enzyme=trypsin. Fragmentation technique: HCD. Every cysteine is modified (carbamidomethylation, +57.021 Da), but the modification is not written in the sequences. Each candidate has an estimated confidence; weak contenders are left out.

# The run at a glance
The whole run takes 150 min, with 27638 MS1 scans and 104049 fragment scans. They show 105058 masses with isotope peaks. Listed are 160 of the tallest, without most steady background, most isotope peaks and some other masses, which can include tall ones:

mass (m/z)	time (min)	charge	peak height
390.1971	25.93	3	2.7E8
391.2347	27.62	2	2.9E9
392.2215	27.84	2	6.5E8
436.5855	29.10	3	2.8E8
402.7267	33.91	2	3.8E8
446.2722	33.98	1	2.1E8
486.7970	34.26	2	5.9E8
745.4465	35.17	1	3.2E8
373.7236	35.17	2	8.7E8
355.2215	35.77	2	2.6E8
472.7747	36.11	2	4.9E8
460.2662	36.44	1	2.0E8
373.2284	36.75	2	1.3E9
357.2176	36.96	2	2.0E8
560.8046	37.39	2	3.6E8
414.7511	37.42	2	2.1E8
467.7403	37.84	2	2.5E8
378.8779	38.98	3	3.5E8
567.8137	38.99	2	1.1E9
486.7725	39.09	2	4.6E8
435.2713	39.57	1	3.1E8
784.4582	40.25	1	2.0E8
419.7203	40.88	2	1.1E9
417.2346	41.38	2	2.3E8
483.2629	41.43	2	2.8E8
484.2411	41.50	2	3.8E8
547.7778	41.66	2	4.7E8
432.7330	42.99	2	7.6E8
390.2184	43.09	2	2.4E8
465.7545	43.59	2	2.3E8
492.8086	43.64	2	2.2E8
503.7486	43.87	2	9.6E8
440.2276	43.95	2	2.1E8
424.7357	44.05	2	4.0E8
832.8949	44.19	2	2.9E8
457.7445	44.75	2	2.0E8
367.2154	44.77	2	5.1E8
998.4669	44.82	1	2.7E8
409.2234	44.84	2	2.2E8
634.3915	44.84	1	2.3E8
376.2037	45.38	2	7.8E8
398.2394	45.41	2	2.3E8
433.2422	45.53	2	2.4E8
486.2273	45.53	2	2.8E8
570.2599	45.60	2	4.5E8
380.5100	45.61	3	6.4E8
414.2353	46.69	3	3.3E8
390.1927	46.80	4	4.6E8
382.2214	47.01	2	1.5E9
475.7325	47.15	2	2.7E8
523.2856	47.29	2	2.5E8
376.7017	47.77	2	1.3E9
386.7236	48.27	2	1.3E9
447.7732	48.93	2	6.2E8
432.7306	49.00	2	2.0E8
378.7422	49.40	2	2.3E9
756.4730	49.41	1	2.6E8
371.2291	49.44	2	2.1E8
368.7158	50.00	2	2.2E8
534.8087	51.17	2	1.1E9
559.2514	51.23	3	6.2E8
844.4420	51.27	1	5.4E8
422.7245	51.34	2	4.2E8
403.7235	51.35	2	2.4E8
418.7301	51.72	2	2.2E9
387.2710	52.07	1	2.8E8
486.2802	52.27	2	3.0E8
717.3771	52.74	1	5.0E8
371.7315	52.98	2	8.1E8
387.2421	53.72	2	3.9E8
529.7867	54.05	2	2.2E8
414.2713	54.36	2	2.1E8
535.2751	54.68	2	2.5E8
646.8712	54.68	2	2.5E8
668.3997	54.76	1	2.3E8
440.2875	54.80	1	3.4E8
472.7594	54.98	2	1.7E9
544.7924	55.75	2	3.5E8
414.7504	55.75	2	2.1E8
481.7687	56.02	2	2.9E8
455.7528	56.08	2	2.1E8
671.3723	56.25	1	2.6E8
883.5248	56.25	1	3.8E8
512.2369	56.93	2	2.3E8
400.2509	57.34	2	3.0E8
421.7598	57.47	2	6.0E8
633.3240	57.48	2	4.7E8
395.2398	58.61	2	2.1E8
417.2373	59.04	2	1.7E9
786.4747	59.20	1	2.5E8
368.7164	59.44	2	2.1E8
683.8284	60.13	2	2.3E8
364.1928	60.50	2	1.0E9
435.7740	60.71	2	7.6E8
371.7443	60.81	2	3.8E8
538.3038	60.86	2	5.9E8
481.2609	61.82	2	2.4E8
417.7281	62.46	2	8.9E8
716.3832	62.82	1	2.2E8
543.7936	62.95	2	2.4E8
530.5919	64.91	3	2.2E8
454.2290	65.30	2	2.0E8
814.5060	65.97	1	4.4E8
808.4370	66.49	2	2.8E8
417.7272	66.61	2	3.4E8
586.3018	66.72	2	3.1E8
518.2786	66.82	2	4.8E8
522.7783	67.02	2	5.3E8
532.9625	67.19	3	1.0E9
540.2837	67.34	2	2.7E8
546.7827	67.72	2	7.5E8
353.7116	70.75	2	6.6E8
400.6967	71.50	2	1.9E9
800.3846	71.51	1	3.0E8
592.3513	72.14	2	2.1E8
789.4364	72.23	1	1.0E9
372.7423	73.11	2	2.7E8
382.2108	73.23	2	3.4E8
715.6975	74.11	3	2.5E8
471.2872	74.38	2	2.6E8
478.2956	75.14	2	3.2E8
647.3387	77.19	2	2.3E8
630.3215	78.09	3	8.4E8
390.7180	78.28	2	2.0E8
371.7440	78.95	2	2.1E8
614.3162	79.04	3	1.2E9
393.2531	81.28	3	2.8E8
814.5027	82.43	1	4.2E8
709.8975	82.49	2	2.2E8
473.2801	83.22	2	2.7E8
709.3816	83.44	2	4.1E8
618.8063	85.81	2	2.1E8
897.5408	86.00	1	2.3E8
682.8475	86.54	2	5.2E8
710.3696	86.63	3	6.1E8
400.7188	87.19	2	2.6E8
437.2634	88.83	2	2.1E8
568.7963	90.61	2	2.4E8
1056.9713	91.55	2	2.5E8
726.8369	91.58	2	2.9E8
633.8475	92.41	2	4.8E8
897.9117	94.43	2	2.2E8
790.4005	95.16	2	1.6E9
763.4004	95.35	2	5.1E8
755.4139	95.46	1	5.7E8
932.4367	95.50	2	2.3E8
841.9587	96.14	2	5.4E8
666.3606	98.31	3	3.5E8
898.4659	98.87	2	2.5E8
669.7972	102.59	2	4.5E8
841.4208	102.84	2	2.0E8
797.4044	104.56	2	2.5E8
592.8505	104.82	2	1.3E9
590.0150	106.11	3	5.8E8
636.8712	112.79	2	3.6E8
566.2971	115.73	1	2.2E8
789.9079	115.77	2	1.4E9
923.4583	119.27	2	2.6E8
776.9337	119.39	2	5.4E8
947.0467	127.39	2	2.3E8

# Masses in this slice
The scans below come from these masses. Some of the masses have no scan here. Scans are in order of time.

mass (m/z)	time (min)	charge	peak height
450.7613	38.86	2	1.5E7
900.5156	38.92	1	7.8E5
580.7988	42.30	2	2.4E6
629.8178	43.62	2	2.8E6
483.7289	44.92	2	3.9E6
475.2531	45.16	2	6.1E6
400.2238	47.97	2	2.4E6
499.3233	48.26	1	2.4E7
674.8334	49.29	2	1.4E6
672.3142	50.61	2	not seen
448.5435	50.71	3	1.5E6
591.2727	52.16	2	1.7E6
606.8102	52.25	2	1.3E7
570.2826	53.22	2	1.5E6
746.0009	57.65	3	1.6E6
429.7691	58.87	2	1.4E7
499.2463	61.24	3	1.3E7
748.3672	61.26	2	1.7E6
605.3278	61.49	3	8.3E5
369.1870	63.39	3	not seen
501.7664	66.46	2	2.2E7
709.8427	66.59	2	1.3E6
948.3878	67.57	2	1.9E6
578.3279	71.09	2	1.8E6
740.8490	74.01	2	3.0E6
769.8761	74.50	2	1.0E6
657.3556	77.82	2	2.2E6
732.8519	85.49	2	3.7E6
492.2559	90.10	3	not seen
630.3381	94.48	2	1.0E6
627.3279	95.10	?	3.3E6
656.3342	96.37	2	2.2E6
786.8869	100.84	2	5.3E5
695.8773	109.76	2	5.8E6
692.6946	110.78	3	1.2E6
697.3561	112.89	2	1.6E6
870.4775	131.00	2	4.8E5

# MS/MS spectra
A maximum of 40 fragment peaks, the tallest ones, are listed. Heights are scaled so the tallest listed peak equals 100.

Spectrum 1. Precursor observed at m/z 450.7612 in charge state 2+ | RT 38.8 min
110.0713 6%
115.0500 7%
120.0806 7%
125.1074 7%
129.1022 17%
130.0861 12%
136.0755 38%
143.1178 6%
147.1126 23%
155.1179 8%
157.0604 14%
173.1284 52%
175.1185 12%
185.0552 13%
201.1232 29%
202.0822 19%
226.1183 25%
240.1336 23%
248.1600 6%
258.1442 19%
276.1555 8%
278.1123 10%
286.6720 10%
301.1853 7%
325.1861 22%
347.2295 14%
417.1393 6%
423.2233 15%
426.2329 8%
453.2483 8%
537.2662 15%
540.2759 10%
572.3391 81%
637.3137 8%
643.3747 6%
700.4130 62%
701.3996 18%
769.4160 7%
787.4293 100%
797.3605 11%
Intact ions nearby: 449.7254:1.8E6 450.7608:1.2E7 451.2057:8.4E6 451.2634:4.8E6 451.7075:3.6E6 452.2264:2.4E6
What it could be:
* LSGAPQVTK [0.99]
Fragment ions:
y1-H2O: 129.1022
y1-NH3: 130.0861
y1: 147.1126
a2: 173.1284
b2: 201.1232
int(PQ): 226.1183
b3-H2O: 240.1336
y2: 248.1600
b3: 258.1442
y5^2: 286.6720
int(PQV): 325.1861
y3: 347.2295
b5: 426.2329
b6-NH3: 537.2662
y5: 572.3391
y6: 643.3747
y8-H2O: 769.4160
y8: 787.4293

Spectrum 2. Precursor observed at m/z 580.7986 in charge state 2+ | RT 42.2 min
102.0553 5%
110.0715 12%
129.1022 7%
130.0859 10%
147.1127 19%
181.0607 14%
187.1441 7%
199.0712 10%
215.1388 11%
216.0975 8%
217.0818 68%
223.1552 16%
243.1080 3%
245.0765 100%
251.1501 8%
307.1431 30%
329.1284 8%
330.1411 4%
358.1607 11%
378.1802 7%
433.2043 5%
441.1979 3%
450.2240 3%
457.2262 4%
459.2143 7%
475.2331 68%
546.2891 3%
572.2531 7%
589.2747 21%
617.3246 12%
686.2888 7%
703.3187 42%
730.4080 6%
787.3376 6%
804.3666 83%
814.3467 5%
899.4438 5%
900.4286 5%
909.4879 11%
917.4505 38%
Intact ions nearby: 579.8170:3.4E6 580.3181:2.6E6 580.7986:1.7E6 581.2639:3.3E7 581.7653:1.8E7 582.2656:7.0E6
What it could be:
* TSNQIALGNDK [0.90]
Fragment ions:
y1-H2O: 129.1022
y1-NH3: 130.0859
y1: 147.1127
y4: 433.2043
y5: 546.2891
y6: 617.3246
y7: 730.4080
Apparently also in the isolation window: DELTNNPACK (2+, m/z 581.26): b2 245.0765, y2 307.1431, b3 358.1607, y3 378.1802, y4 475.2331, y5 589.2747, y6 703.3187, y7 804.3666, y8 917.4505

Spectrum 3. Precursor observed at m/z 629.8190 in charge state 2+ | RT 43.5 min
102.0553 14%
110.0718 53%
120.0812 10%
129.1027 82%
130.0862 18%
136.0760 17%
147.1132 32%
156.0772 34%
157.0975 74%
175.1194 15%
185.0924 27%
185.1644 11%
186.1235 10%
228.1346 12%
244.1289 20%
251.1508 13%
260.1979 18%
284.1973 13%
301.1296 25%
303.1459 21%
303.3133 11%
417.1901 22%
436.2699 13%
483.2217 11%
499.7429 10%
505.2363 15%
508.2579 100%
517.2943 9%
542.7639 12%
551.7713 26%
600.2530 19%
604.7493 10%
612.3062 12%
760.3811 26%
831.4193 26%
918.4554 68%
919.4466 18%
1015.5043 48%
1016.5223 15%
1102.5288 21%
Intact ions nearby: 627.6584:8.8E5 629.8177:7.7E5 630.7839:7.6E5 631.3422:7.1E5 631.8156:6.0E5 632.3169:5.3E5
What it could be:
* GVSPSANEQELK [0.99]
Fragment ions:
immonium E: 102.0553
a2: 129.1027
y1-NH3: 130.0862
y1: 147.1132
b2: 157.0975
int(SP): 185.0924
b3: 244.1289
y2: 260.1979
y9-NH3^2: 499.7429
y9^2: 508.2579
y4: 517.2943
y10-H2O^2: 542.7639
y10^2: 551.7713
y6: 760.3811
y7: 831.4193
y8: 918.4554
y9: 1015.5043
y10: 1102.5288

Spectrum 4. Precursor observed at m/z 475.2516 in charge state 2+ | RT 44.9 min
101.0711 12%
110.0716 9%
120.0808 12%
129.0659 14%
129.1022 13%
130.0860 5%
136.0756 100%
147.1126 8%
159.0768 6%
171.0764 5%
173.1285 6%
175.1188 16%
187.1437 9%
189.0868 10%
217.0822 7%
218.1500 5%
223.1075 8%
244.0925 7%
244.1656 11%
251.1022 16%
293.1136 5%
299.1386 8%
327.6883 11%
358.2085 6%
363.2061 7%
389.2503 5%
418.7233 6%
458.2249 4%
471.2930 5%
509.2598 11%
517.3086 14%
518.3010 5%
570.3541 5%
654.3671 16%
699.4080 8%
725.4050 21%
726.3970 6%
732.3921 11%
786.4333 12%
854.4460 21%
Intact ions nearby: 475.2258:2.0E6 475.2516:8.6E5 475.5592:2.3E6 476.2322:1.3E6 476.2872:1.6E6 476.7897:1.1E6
What it could be:
* YSEVINPK [0.99]
Fragment ions:
y1-H2O: 129.1022
y1-NH3: 130.0860
immonium Y: 136.0756
y1: 147.1126
a2: 223.1075
y2: 244.1656
b2: 251.1022
y3: 358.2085
y4: 471.2930
y6: 699.4080
y7: 786.4333

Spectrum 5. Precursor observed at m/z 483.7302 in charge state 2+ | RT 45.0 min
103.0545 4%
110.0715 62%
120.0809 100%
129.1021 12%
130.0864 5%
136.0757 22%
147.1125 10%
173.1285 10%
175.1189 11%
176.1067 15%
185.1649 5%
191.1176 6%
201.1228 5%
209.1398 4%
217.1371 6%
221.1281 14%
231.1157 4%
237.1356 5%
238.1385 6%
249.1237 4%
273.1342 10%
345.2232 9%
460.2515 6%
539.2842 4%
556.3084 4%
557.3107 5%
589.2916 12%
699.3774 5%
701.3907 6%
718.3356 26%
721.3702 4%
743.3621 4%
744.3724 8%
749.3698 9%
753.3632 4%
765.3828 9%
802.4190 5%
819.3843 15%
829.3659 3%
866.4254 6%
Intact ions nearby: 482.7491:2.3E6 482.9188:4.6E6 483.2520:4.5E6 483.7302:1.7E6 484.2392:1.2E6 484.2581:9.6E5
What it could be:
* FTEEDAVR [0.99]
Fragment ions:
immonium F: 120.0809
y1: 175.1189
a2: 221.1281
b2-H2O: 231.1157
b2: 249.1237
y3: 345.2232
y4: 460.2515
y5: 589.2916
y6: 718.3356
y7: 819.3843

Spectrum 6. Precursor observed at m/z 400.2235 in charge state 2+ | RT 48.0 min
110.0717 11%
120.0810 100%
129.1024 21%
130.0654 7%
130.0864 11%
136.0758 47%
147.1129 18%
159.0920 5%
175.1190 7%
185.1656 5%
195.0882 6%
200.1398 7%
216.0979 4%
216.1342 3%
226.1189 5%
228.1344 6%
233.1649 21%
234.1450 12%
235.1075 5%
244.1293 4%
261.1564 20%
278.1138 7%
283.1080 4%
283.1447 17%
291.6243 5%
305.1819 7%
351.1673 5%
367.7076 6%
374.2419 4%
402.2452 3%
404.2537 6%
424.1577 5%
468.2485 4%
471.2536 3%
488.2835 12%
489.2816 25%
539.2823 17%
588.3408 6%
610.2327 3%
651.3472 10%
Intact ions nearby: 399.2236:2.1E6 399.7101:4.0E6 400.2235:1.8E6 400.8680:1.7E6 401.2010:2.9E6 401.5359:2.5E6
What it could be:
* FIAYASK [0.98]
Fragment ions:
immonium F: 120.0810
y1-H2O: 129.1024
y1-NH3: 130.0864
immonium Y: 136.0758
y1: 147.1129
y2-H2O: 216.1342
a2: 233.1649
y2: 234.1450
int(AY): 235.1075
b2: 261.1564
y3: 305.1819
y4: 468.2485
y5: 539.2823

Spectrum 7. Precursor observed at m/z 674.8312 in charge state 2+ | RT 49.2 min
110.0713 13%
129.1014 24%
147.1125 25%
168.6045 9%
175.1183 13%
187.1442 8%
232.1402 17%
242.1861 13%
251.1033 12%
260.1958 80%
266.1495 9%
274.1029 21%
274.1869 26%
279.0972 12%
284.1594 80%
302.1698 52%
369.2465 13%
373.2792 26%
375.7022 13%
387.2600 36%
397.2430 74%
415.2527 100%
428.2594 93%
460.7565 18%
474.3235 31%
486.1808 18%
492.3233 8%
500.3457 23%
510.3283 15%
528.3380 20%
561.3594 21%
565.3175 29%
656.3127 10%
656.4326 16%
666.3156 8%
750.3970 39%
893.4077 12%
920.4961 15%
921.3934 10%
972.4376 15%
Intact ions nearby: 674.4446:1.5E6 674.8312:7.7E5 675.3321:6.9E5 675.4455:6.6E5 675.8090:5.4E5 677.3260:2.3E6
What it could be:
* [Gln->pyro-Glu]-QTSEGLGQHPVGR [0.99]
Fragment ions:
immonium H: 110.0713
y1: 175.1183
y2: 232.1402
int(SEG): 274.1029
y7^2: 375.7022
y4: 428.2594
y9^2: 460.7565
b5: 486.1808
y5: 565.3175
parent-NH3^2: 666.3156
y7: 750.3970
a9: 893.4077
y9: 920.4961
b9: 921.3934

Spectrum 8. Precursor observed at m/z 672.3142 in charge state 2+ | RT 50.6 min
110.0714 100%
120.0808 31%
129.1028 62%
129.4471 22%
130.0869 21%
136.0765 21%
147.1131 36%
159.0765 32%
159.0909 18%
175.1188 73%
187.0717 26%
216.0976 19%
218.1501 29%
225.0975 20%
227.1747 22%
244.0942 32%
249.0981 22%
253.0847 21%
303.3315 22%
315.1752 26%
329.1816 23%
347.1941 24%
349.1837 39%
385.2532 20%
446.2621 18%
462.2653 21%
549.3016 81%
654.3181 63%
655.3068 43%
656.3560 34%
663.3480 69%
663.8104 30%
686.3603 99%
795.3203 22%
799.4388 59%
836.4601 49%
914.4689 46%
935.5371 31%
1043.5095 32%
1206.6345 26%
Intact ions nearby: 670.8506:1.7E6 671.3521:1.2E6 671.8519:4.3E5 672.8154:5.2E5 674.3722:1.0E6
What it could be:
* DANEDLHSLSSR [0.99]
Fragment ions:
immonium H: 110.0714
a2: 159.0765
y1: 175.1188
b2: 187.0717
int(NE-CO): 216.0976
int(HS): 225.0975
int(NE): 244.0942
y3: 349.1837
y4: 462.2653
y5: 549.3016
parent-NH3^2: 663.8104
y6: 686.3603
b7: 795.3203
y7: 799.4388
y8: 914.4689
y9: 1043.5095

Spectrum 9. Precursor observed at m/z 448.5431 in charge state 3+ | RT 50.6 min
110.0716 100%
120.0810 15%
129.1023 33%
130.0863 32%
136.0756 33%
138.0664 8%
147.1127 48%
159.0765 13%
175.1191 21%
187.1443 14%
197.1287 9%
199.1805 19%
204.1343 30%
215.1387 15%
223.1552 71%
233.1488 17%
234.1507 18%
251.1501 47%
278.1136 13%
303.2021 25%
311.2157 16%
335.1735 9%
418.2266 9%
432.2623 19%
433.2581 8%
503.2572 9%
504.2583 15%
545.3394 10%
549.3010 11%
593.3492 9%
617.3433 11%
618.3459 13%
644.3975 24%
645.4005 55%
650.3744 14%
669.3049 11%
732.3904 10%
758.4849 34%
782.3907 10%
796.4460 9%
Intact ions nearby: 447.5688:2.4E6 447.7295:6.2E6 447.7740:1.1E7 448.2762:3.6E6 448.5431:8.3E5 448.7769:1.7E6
What it could be:
* DANEDLHSLSSR [0.60]
Fragment ions:
immonium H: 110.0716
a2: 159.0765
y1: 175.1191
y6-NH3^2: 335.1735
y5: 549.3010

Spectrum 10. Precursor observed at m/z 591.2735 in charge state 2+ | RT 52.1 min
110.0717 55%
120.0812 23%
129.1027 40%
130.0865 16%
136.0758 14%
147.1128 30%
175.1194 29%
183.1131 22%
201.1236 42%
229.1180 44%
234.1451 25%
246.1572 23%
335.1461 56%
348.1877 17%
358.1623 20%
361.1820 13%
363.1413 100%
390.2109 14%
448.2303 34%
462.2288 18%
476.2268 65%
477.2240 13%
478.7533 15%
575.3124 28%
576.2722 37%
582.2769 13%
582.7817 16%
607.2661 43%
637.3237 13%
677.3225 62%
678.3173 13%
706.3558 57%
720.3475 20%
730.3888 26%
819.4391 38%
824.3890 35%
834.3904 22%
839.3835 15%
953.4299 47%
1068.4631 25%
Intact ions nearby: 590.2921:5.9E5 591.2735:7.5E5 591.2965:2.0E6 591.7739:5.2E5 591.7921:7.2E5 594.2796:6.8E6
What it could be:
* LDEFTGETNR [0.98]
Fragment ions:
immonium F: 120.0812
y1: 175.1194
a2: 201.1236
b2: 229.1180
b3: 358.1623
y3: 390.2109
y8^2: 477.2240
y5: 576.2722
parent-H2O^2: 582.2769
parent-H2O^2 13C: 582.7817
y6: 677.3225
y7: 824.3890
y8: 953.4299
y9: 1068.4631

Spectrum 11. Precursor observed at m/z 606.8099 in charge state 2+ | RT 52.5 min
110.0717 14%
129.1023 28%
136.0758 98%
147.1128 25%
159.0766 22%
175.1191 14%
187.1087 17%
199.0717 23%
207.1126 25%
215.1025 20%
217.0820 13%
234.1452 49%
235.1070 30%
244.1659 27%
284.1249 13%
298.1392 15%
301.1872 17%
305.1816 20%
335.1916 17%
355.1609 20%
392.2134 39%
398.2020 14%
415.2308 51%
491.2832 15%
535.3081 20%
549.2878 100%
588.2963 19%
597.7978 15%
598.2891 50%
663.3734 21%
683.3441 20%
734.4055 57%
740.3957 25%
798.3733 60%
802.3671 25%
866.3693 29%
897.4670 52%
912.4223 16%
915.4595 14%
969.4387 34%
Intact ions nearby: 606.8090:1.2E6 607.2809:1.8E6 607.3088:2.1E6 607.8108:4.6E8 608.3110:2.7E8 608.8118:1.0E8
What it could be:
* ESVYAQSITSK [0.99]
Fragment ions:
y1-H2O: 129.1023
immonium Y: 136.0758
y1: 147.1128
b2-H2O: 199.0717
b2: 217.0820
y2: 234.1452
b3-H2O: 298.1392
y3: 335.1916
y5: 535.3081
parent-H2O^2: 597.7978
y6: 663.3734
y7: 734.4055
y8: 897.4670

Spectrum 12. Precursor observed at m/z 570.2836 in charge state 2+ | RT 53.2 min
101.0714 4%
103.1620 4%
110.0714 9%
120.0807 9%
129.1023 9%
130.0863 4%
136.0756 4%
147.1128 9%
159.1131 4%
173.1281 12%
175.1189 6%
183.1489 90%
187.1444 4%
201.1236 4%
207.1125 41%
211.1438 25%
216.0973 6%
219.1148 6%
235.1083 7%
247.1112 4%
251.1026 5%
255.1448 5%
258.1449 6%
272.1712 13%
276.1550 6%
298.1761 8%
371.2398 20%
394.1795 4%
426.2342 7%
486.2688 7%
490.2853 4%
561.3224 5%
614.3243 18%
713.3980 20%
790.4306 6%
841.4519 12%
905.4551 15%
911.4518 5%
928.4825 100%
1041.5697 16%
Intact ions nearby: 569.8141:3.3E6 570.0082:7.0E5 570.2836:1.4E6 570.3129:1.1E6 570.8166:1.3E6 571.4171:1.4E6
What it could be:
* SFDTQATIEK [0.95]
Fragment ions:
immonium Q: 101.0714
immonium F: 120.0807
y1-H2O: 129.1023
y1-NH3: 130.0863
y1: 147.1128
a2: 207.1125
b2: 235.1083
y2-H2O: 258.1449
y2: 276.1550
y4: 490.2853
y5: 561.3224
y7: 790.4306
y8: 905.4551

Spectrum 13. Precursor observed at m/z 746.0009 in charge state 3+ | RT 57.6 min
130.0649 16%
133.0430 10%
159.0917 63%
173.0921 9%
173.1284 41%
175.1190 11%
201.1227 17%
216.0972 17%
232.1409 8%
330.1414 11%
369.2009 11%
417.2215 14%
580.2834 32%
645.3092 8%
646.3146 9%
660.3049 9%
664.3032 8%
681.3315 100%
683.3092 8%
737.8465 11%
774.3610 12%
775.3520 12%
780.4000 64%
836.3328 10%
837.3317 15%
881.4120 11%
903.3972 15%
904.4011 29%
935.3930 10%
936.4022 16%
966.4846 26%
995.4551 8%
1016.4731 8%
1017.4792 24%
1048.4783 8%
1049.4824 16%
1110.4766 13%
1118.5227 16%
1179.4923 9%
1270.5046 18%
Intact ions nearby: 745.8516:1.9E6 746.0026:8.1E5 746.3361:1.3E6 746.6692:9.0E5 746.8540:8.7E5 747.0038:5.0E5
What it could be:
* TVQEHNTANDCWVTYQNR [0.99]
Fragment ions:
immonium C(cam): 133.0430
immonium W: 159.0917
int(TA): 173.0921
a2: 173.1284
y1: 175.1190
b2: 201.1227
int(NT): 216.0972
y3: 417.2215
y4: 580.2834
y5-NH3: 664.3032
y5: 681.3315
y6: 780.4000
b8: 881.4120
y7: 966.4846
b9: 995.4551
b10: 1110.4766
b11: 1270.5046

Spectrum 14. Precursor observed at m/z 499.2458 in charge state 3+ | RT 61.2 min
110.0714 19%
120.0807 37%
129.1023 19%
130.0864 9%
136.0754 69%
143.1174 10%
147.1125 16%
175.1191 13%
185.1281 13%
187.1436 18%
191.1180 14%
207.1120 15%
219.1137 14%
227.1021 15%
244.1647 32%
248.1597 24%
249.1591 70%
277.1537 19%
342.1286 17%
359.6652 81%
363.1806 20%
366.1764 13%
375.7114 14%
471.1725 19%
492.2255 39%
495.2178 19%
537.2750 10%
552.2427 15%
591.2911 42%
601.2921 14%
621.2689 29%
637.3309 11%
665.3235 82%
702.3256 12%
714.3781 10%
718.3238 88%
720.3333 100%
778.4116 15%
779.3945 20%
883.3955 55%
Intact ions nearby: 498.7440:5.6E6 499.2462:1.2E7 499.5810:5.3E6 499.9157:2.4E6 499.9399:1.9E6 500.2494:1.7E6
What it could be:
* LDHELGIPEDETK [0.99]
Fragment ions:
immonium H: 110.0714
y1-H2O: 129.1023
y1-NH3: 130.0864
y1: 147.1125
y2: 248.1597
int(PED): 342.1286
y6^2: 359.6652
b3: 366.1764
int(PEDE): 471.1725
y4: 492.2255
b4: 495.2178
y5: 621.2689
a6: 637.3309
b6: 665.3235
y6: 718.3238
b7: 778.4116

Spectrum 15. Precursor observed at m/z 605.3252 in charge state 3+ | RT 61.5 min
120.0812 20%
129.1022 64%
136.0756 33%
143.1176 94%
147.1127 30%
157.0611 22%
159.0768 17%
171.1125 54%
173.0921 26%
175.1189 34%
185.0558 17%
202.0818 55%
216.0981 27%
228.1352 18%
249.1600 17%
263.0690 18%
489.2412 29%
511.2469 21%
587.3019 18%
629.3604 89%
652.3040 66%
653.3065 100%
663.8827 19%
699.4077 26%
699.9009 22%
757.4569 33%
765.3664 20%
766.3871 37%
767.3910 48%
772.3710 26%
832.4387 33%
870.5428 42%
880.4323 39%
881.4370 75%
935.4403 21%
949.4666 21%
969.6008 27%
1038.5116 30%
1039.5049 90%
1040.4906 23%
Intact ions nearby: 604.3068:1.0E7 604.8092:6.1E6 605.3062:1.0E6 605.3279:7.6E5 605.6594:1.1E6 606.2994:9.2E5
What it could be:
* SNTNADEIVIKPVTNAK [0.99]
Fragment ions:
y1-H2O: 129.1022
y1: 147.1127
b2-NH3: 185.0558
b2: 202.0818
y6: 629.3604
y12^2: 663.8827
y13^2: 699.4077
y7: 757.4569
y8: 870.5428
y9: 969.6008
b10-H2O: 1039.5049
b10-NH3: 1040.4906

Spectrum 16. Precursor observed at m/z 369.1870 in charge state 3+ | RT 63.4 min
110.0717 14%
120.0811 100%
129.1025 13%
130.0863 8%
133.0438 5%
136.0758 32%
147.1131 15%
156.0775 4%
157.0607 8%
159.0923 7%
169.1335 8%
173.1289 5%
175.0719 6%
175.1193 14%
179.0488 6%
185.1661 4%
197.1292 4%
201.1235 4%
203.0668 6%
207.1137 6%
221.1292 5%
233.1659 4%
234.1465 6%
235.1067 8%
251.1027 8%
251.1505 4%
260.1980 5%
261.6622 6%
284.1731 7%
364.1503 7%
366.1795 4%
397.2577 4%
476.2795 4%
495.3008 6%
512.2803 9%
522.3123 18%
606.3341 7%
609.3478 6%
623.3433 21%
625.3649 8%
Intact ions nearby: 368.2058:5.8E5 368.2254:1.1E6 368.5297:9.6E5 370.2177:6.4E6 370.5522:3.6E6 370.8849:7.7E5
What it could be:
* FSDFSPLHR [0.98]
Fragment ions:
immonium H: 110.0717
immonium F: 120.0811
int(SD-CO): 175.0719
y1: 175.1193
int(SD): 203.0668
a2: 207.1137
b2: 235.1067
int(LH): 251.1505
y4^2: 261.6622
y4: 522.3123
y5: 609.3478

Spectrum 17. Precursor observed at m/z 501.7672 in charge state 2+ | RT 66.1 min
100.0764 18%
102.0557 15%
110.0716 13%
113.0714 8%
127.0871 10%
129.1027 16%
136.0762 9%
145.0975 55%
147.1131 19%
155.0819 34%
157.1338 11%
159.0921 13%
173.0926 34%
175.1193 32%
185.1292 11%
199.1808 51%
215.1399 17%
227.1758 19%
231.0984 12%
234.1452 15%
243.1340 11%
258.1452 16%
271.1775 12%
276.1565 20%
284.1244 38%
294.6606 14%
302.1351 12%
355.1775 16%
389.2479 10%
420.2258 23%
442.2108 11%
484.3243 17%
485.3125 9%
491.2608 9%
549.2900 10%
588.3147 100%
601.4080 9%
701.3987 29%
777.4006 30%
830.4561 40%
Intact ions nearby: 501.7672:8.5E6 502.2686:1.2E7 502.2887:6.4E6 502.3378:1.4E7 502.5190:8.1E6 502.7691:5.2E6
What it could be:
* ATELPAWSK [0.99]
Fragment ions:
immonium E: 102.0557
y1-H2O: 129.1027
a2: 145.0975
y1: 147.1131
b2-H2O: 155.0819
immonium W: 159.0921
b2: 173.0926
int(EL-CO): 215.1399
int(TE): 231.0984
y2: 234.1452
int(EL): 243.1340
b3-H2O: 284.1244
y5^2: 294.6606
b3: 302.1351
int(PAW): 355.1775
y3: 420.2258
int(PAWS): 442.2108
y4: 491.2608
y5: 588.3147
y6: 701.3987

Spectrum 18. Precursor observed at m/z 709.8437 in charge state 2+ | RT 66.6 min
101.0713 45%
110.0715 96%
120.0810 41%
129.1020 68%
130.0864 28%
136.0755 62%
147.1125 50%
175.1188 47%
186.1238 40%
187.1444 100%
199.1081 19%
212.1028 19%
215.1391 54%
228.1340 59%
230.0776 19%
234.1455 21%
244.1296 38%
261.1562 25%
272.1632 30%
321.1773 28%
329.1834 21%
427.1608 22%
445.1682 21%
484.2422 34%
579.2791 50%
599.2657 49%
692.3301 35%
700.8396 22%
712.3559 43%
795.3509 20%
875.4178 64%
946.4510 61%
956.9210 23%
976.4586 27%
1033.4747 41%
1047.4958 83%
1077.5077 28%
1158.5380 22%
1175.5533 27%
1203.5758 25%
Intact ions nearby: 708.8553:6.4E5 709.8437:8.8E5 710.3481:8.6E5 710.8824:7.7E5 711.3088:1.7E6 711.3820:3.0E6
What it could be:
* SGVQTAYIDYSSK [0.99]
Fragment ions:
immonium Q: 101.0713
y1-H2O: 129.1020
y1-NH3: 130.0864
immonium Y: 136.0755
y1: 147.1125
int(VQ): 228.1340
y2: 234.1455
b3: 244.1296
y3: 321.1773
int(VQT): 329.1834
y4: 484.2422
y10-H2O^2: 579.2791
y5: 599.2657
parent-H2O^2: 700.8396
y6: 712.3559
y7: 875.4178
y8: 946.4510
y9: 1047.4958
y10-NH3: 1158.5380
y10: 1175.5533

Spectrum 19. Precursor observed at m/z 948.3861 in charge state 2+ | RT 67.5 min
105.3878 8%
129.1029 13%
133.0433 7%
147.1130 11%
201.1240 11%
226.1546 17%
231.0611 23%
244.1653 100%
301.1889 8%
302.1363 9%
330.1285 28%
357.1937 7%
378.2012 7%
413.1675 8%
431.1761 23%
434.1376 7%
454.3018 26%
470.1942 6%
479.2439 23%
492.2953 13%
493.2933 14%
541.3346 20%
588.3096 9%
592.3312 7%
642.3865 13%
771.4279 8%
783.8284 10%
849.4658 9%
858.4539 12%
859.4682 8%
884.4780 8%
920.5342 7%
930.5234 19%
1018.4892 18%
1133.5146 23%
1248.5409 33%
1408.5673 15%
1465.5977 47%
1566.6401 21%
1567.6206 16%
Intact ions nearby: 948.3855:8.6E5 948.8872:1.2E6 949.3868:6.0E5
What it could be:
* DDVTGCDDCSETSPIPK [0.99]
Fragment ions:
y1-H2O: 129.1029
immonium C(cam): 133.0433
y1: 147.1130
int(VT): 201.1240
y2-H2O: 226.1546
b2: 231.0611
y2: 244.1653
a3: 302.1363
b3: 330.1285
b4-H2O: 413.1675
b4: 431.1761
y4: 454.3018
b5-H2O: 470.1942
y5: 541.3346
y6: 642.3865
y7: 771.4279
y14^2: 783.8284
y8: 858.4539
y9: 1018.4892
y10: 1133.5146
y11: 1248.5409
y12: 1408.5673
y13: 1465.5977
y14: 1566.6401

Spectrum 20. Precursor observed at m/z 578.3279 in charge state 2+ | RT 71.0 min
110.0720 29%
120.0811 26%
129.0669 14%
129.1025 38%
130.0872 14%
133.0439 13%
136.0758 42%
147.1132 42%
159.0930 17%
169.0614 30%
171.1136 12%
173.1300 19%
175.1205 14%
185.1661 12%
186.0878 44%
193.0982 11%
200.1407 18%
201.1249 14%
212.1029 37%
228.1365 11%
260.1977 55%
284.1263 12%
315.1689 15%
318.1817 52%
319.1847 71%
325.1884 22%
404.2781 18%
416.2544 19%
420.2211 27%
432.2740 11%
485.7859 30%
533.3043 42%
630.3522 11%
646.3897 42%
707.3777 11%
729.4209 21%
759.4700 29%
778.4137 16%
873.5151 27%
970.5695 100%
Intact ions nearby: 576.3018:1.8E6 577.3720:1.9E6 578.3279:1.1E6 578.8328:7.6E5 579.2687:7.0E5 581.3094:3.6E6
What it could be:
* GQPNLLLSASR [0.99]
Fragment ions:
b2-NH3: 169.0614
y1: 175.1205
b2: 186.0878
int(PNL): 325.1884
y4: 420.2211
y9^2: 485.7859
y5: 533.3043
y6: 646.3897
y7: 759.4700
y8: 873.5151
y9: 970.5695

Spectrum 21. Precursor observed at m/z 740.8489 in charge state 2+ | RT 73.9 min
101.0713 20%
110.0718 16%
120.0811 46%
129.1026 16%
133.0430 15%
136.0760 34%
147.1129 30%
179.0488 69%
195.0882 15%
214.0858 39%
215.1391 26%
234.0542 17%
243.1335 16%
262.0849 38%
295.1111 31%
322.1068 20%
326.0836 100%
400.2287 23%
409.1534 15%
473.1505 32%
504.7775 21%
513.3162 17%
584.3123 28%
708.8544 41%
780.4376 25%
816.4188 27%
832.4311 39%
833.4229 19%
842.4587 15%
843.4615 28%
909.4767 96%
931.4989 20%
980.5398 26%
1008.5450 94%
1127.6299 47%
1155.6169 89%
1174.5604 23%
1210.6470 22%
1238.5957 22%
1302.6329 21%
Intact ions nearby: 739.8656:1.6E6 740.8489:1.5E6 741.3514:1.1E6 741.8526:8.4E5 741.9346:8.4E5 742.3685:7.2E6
What it could be:
* IEGQRPVEVFM[Oxidation]C [0.99]
Fragment ions:
immonium Q: 101.0713
immonium F: 120.0811
immonium C(cam): 133.0430
y1: 179.0488
a2: 215.1391
b2: 243.1335
y2-CH4SO: 262.0849
int(FM[Oxidation]): 295.1111
y2: 326.0836
y3-CH4SO: 409.1534
y3: 473.1505
b9^2: 504.7775
b5: 584.3123
parent-CH4SO^2: 708.8544
b7: 780.4376
b8: 909.4767
b9: 1008.5450
b10: 1155.6169
y10-CH4SO: 1174.5604
b11: 1302.6329

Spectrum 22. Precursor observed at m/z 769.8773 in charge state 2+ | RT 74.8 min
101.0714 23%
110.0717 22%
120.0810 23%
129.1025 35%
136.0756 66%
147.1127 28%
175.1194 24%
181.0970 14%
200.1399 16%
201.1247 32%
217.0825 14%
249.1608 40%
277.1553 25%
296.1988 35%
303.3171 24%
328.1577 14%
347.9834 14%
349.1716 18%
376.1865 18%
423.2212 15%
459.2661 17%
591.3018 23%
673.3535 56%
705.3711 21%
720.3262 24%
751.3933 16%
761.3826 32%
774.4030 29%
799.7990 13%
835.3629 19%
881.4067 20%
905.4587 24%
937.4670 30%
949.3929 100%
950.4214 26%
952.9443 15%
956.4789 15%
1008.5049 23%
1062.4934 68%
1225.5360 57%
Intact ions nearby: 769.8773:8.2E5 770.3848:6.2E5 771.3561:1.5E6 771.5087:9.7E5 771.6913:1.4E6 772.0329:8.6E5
What it could be:
* LSIYLNDENTNSR [0.99]
Fragment ions:
immonium Y: 136.0756
y1: 175.1194
b2: 201.1247
int(IY-CO): 249.1608
int(IY): 277.1553
b3-H2O: 296.1988
y3: 376.1865
b4-H2O: 459.2661
y6: 720.3262
y7: 835.3629
y8: 949.3929
b9: 1062.4934
y10: 1225.5360

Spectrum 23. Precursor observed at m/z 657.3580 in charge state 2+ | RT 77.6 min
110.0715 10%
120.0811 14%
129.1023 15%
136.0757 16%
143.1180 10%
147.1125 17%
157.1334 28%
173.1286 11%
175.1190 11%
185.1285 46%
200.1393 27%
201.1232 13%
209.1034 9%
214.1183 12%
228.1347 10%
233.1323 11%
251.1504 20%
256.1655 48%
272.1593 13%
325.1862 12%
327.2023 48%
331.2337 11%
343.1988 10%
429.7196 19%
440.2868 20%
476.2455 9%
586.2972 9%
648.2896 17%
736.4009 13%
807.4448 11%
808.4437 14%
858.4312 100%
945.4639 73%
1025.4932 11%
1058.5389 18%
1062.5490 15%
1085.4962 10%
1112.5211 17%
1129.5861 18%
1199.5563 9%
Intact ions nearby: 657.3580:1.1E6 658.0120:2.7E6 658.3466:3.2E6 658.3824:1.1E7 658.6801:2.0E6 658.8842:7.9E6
What it could be:
* ALALSPIGTEGER [0.99]
Fragment ions:
a2: 157.1334
int(LS-CO): 173.1286
y1: 175.1190
b2: 185.1285
int(LS): 201.1232
b3: 256.1655
int(ALS): 272.1593
y8^2: 429.7196
y6: 648.2896
y8: 858.4312
y9: 945.4639
y10: 1058.5389
y11: 1129.5861

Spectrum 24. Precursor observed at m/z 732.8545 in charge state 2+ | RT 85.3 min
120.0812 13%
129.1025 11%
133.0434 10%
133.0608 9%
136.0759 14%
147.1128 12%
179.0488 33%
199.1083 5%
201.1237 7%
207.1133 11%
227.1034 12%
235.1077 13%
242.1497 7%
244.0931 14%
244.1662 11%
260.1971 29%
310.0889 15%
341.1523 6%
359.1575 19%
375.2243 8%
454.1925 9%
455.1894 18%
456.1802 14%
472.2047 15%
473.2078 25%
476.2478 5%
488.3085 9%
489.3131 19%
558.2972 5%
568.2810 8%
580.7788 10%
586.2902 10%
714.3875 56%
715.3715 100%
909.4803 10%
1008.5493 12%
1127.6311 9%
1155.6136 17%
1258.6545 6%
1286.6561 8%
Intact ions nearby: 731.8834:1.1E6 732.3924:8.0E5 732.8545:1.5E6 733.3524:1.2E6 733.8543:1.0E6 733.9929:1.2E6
Compared with scan 21, this peptide measures about 15.99 Da lighter. Recurring here: scan 21's b8, b9, b10 and y1. Shifted by that mass: scan 21's b11 to 1286.6561, y2 to 310.0889.
What it could be:
* IEGQRPVEVFMC [0.80]
Fragment ions:
immonium F: 120.0812
immonium C(cam): 133.0434
y1: 179.0488
y2: 310.0889
b8: 909.4803
b9: 1008.5493
b10: 1155.6136
a11: 1258.6545
b11: 1286.6561

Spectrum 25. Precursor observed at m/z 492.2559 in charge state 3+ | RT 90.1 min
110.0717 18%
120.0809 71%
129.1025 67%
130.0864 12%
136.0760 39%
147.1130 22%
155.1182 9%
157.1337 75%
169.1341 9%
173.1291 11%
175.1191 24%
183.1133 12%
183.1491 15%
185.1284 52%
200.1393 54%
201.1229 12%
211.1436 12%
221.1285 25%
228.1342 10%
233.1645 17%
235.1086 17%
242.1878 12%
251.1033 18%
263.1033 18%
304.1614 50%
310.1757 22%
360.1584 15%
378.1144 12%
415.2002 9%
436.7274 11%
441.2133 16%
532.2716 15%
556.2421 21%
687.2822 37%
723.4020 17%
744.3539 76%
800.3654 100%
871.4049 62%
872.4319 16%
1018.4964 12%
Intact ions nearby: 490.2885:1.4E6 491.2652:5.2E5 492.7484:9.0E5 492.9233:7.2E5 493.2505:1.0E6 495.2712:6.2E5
What it could be:
* NLDFLKPDLDER [0.99]
Fragment ions:
immonium F: 120.0809
y1: 175.1191
a2: 200.1393
b2: 228.1342
y2: 304.1614
y7^2: 436.7274
y4: 532.2716
y6: 744.3539

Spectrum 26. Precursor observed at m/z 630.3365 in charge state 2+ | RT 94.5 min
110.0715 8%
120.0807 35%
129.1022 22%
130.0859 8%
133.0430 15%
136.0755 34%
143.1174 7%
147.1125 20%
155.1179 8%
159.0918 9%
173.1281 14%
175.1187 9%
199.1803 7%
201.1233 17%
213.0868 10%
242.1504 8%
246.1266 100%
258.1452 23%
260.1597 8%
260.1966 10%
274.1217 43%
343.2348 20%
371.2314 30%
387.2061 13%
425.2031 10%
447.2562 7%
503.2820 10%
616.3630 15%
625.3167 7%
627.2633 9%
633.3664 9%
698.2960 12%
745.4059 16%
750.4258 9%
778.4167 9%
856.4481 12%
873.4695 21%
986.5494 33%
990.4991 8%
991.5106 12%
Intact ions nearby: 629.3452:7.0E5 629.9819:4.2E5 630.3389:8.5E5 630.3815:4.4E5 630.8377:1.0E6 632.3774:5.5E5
What it could be:
* CLLQEINELK [0.99]
Fragment ions:
y1-H2O: 129.1022
y1-NH3: 130.0859
a1: 133.0430
y1: 147.1125
int(LQ): 242.1504
a2: 246.1266
y2: 260.1966
b2: 274.1217
y3-H2O: 371.2314
b3: 387.2061
y4: 503.2820
y5: 616.3630
y6: 745.4059
y7-NH3: 856.4481
y7: 873.4695
y8: 986.5494

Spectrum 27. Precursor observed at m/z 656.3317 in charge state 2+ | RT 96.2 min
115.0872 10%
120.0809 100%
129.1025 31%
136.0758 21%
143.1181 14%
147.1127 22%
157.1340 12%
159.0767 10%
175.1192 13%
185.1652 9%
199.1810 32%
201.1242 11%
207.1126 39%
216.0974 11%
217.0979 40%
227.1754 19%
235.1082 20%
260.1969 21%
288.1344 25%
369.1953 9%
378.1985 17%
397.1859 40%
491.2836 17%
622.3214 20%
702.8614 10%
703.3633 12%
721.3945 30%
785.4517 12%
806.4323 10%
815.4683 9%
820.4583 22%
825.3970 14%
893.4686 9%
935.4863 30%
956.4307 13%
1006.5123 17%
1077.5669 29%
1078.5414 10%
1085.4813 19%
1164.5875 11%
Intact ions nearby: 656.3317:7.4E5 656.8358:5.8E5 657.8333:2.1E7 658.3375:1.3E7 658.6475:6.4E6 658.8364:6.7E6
What it could be:
* FSAADVVMLSGSK [0.99]
Fragment ions:
immonium F: 120.0809
y1-H2O: 129.1025
y1: 147.1127
int(SA): 159.0767
int(LS): 201.1242
a2: 207.1126
b2-H2O: 217.0979
b2: 235.1082
b3-H2O: 288.1344
y4: 378.1985
y5: 491.2836
y6: 622.3214
y7: 721.3945
y8: 820.4583
y9: 935.4863
y10: 1006.5123
y11: 1077.5669
y12: 1164.5875

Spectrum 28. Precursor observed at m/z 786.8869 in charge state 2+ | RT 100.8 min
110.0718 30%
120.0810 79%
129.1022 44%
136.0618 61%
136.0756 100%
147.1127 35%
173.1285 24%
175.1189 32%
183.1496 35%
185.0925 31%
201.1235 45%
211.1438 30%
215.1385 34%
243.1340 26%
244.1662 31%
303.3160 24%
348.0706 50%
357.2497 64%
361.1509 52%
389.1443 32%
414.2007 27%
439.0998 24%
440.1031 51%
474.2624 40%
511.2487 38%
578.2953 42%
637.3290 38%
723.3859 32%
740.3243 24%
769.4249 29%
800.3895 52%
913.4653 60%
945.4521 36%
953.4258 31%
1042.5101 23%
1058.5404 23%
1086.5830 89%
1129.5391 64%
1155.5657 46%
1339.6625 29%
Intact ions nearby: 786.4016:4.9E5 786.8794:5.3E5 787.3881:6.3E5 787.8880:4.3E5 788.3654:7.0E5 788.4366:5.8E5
What it could be:
* LSNESELYDVFTR [0.90]
Fragment ions:
immonium F: 120.0810
immonium Y: 136.0756
a2: 173.1285
y1: 175.1189
b2: 201.1235
y5: 637.3290
y6: 800.3895
y7: 913.4653
y8: 1042.5101
y9: 1129.5391

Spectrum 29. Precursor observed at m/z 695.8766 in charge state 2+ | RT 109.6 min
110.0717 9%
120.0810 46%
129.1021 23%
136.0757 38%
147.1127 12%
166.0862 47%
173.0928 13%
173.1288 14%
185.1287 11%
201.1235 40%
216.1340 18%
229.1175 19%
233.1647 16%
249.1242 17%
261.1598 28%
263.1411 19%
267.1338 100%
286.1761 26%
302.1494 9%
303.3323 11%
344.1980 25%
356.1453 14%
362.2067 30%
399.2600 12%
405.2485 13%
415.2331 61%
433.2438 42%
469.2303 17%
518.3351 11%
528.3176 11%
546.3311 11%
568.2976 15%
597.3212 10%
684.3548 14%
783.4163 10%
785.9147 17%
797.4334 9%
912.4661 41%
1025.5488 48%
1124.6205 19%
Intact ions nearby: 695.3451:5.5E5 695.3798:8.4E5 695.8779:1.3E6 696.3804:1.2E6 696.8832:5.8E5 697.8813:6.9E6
What it could be:
* LDISKPEEIVTF [0.99]
Fragment ions:
immonium F: 120.0810
y1: 166.0862
a2: 201.1235
int(SK): 216.1340
b2: 229.1175
y2-H2O: 249.1242
y2: 267.1338
int(PEE): 356.1453
int(PEEI): 469.2303
int(PEEIV): 568.2976
b7: 783.4163
b8: 912.4661
b9: 1025.5488
b10: 1124.6205

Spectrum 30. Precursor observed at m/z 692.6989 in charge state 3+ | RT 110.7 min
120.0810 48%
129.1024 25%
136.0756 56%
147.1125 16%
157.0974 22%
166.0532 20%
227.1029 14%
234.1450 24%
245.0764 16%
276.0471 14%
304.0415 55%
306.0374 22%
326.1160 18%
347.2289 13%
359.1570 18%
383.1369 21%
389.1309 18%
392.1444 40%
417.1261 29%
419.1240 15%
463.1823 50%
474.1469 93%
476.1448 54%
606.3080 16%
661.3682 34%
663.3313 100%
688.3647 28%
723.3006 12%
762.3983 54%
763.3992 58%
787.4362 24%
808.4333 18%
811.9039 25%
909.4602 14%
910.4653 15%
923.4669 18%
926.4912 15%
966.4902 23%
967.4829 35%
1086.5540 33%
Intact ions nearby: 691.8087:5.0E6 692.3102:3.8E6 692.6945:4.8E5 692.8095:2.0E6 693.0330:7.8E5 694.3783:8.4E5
What it could be:
* GVIPSPFEYADIVTTTTHK [0.75]
Fragment ions:
immonium F: 120.0810
a2: 129.1024
immonium Y: 136.0756
y1: 147.1125
b2: 157.0974
y6: 688.3647
int(PFEYAD): 723.3006
y7: 787.4362
y14^2: 811.9039

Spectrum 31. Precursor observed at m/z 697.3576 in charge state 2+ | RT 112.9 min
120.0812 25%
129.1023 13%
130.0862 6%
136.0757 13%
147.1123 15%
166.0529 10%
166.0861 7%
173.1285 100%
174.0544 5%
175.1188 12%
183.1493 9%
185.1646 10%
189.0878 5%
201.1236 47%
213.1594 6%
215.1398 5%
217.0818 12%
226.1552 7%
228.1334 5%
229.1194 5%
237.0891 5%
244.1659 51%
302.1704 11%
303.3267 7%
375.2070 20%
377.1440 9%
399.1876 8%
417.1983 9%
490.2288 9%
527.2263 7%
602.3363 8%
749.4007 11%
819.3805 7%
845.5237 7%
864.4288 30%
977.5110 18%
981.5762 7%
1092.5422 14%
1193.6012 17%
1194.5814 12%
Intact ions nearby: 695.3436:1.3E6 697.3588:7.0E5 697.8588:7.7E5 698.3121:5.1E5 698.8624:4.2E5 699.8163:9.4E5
What it could be:
* SLTDIDFNIMPK [0.99]
Fragment ions:
immonium F: 120.0812
y1-H2O: 129.1023
y1-NH3: 130.0862
y1: 147.1123
a2: 173.1285
int(TD-CO): 189.0878
b2: 201.1236
int(LT): 215.1398
int(TD): 217.0818
y2-H2O: 226.1552
int(NI): 228.1334
int(DI): 229.1194
y2: 244.1659
b3: 302.1704
y3: 375.2070
int(DFN): 377.1440
b4-H2O: 399.1876
b4: 417.1983
int(IDFN): 490.2288
y5: 602.3363
y6: 749.4007
y7: 864.4288
y8: 977.5110
y9: 1092.5422
y10: 1193.6012

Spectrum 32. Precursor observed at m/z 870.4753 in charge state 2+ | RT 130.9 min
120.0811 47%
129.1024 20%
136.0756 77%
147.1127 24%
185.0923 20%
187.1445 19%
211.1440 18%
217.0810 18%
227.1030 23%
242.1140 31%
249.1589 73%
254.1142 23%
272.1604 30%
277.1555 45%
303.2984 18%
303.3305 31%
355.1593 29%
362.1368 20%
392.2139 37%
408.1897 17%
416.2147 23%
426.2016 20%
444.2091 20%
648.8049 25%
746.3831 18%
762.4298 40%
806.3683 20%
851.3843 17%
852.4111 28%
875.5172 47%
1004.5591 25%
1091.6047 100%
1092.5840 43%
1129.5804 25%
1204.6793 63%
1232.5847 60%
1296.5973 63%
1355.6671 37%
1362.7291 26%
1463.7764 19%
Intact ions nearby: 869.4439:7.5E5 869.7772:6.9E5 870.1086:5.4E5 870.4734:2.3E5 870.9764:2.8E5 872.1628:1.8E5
What it could be:
* YLTSALSELSGLISSAK [0.99]
Fragment ions:
y1-H2O: 129.1024
immonium Y: 136.0756
y1: 147.1127
int(SE): 217.0810
a2: 249.1589
int(SAL): 272.1604
b2: 277.1555
y4: 392.2139
y8: 762.4298
y9: 875.5172
y10: 1004.5591
y11: 1091.6047
y12: 1204.6793
y14: 1362.7291
y15: 1463.7764

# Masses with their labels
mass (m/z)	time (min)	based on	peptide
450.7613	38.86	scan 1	LSGAPQVTK
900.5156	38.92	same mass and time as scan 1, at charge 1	LSGAPQVTK
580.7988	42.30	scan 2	TSNQIALGNDK
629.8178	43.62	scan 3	GVSPSANEQELK
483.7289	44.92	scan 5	FTEEDAVR
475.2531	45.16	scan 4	YSEVINPK
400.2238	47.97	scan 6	FIAYASK
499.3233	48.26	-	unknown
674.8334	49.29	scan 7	[Gln->pyro-Glu]-QTSEGLGQHPVGR
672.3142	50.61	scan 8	DANEDLHSLSSR
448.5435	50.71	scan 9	DANEDLHSLSSR (uncertain)
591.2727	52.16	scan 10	LDEFTGETNR
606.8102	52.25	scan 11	ESVYAQSITSK
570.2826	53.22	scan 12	SFDTQATIEK
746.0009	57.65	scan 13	TVQEHNTANDCWVTYQNR
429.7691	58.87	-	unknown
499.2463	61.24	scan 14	LDHELGIPEDETK
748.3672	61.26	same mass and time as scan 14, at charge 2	LDHELGIPEDETK
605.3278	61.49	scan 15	SNTNADEIVIKPVTNAK
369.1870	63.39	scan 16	FSDFSPLHR
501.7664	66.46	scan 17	ATELPAWSK
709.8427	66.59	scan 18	SGVQTAYIDYSSK
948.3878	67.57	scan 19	DDVTGCDDCSETSPIPK
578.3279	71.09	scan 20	GQPNLLLSASR
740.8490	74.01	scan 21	IEGQRPVEVFM[Oxidation]C
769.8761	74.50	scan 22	LSIYLNDENTNSR
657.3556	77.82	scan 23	ALALSPIGTEGER
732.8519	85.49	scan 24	IEGQRPVEVFMC (uncertain)
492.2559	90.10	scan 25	NLDFLKPDLDER
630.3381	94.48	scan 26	CLLQEINELK
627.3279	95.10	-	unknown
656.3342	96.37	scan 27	FSAADVVMLSGSK
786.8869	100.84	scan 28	LSNESELYDVFTR
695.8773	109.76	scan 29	LDISKPEEIVTF
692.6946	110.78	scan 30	GVIPSPFEYADIVTTTTHK (uncertain)
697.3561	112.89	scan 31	SLTDIDFNIMPK
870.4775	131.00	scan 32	YLTSALSELSGLISSAK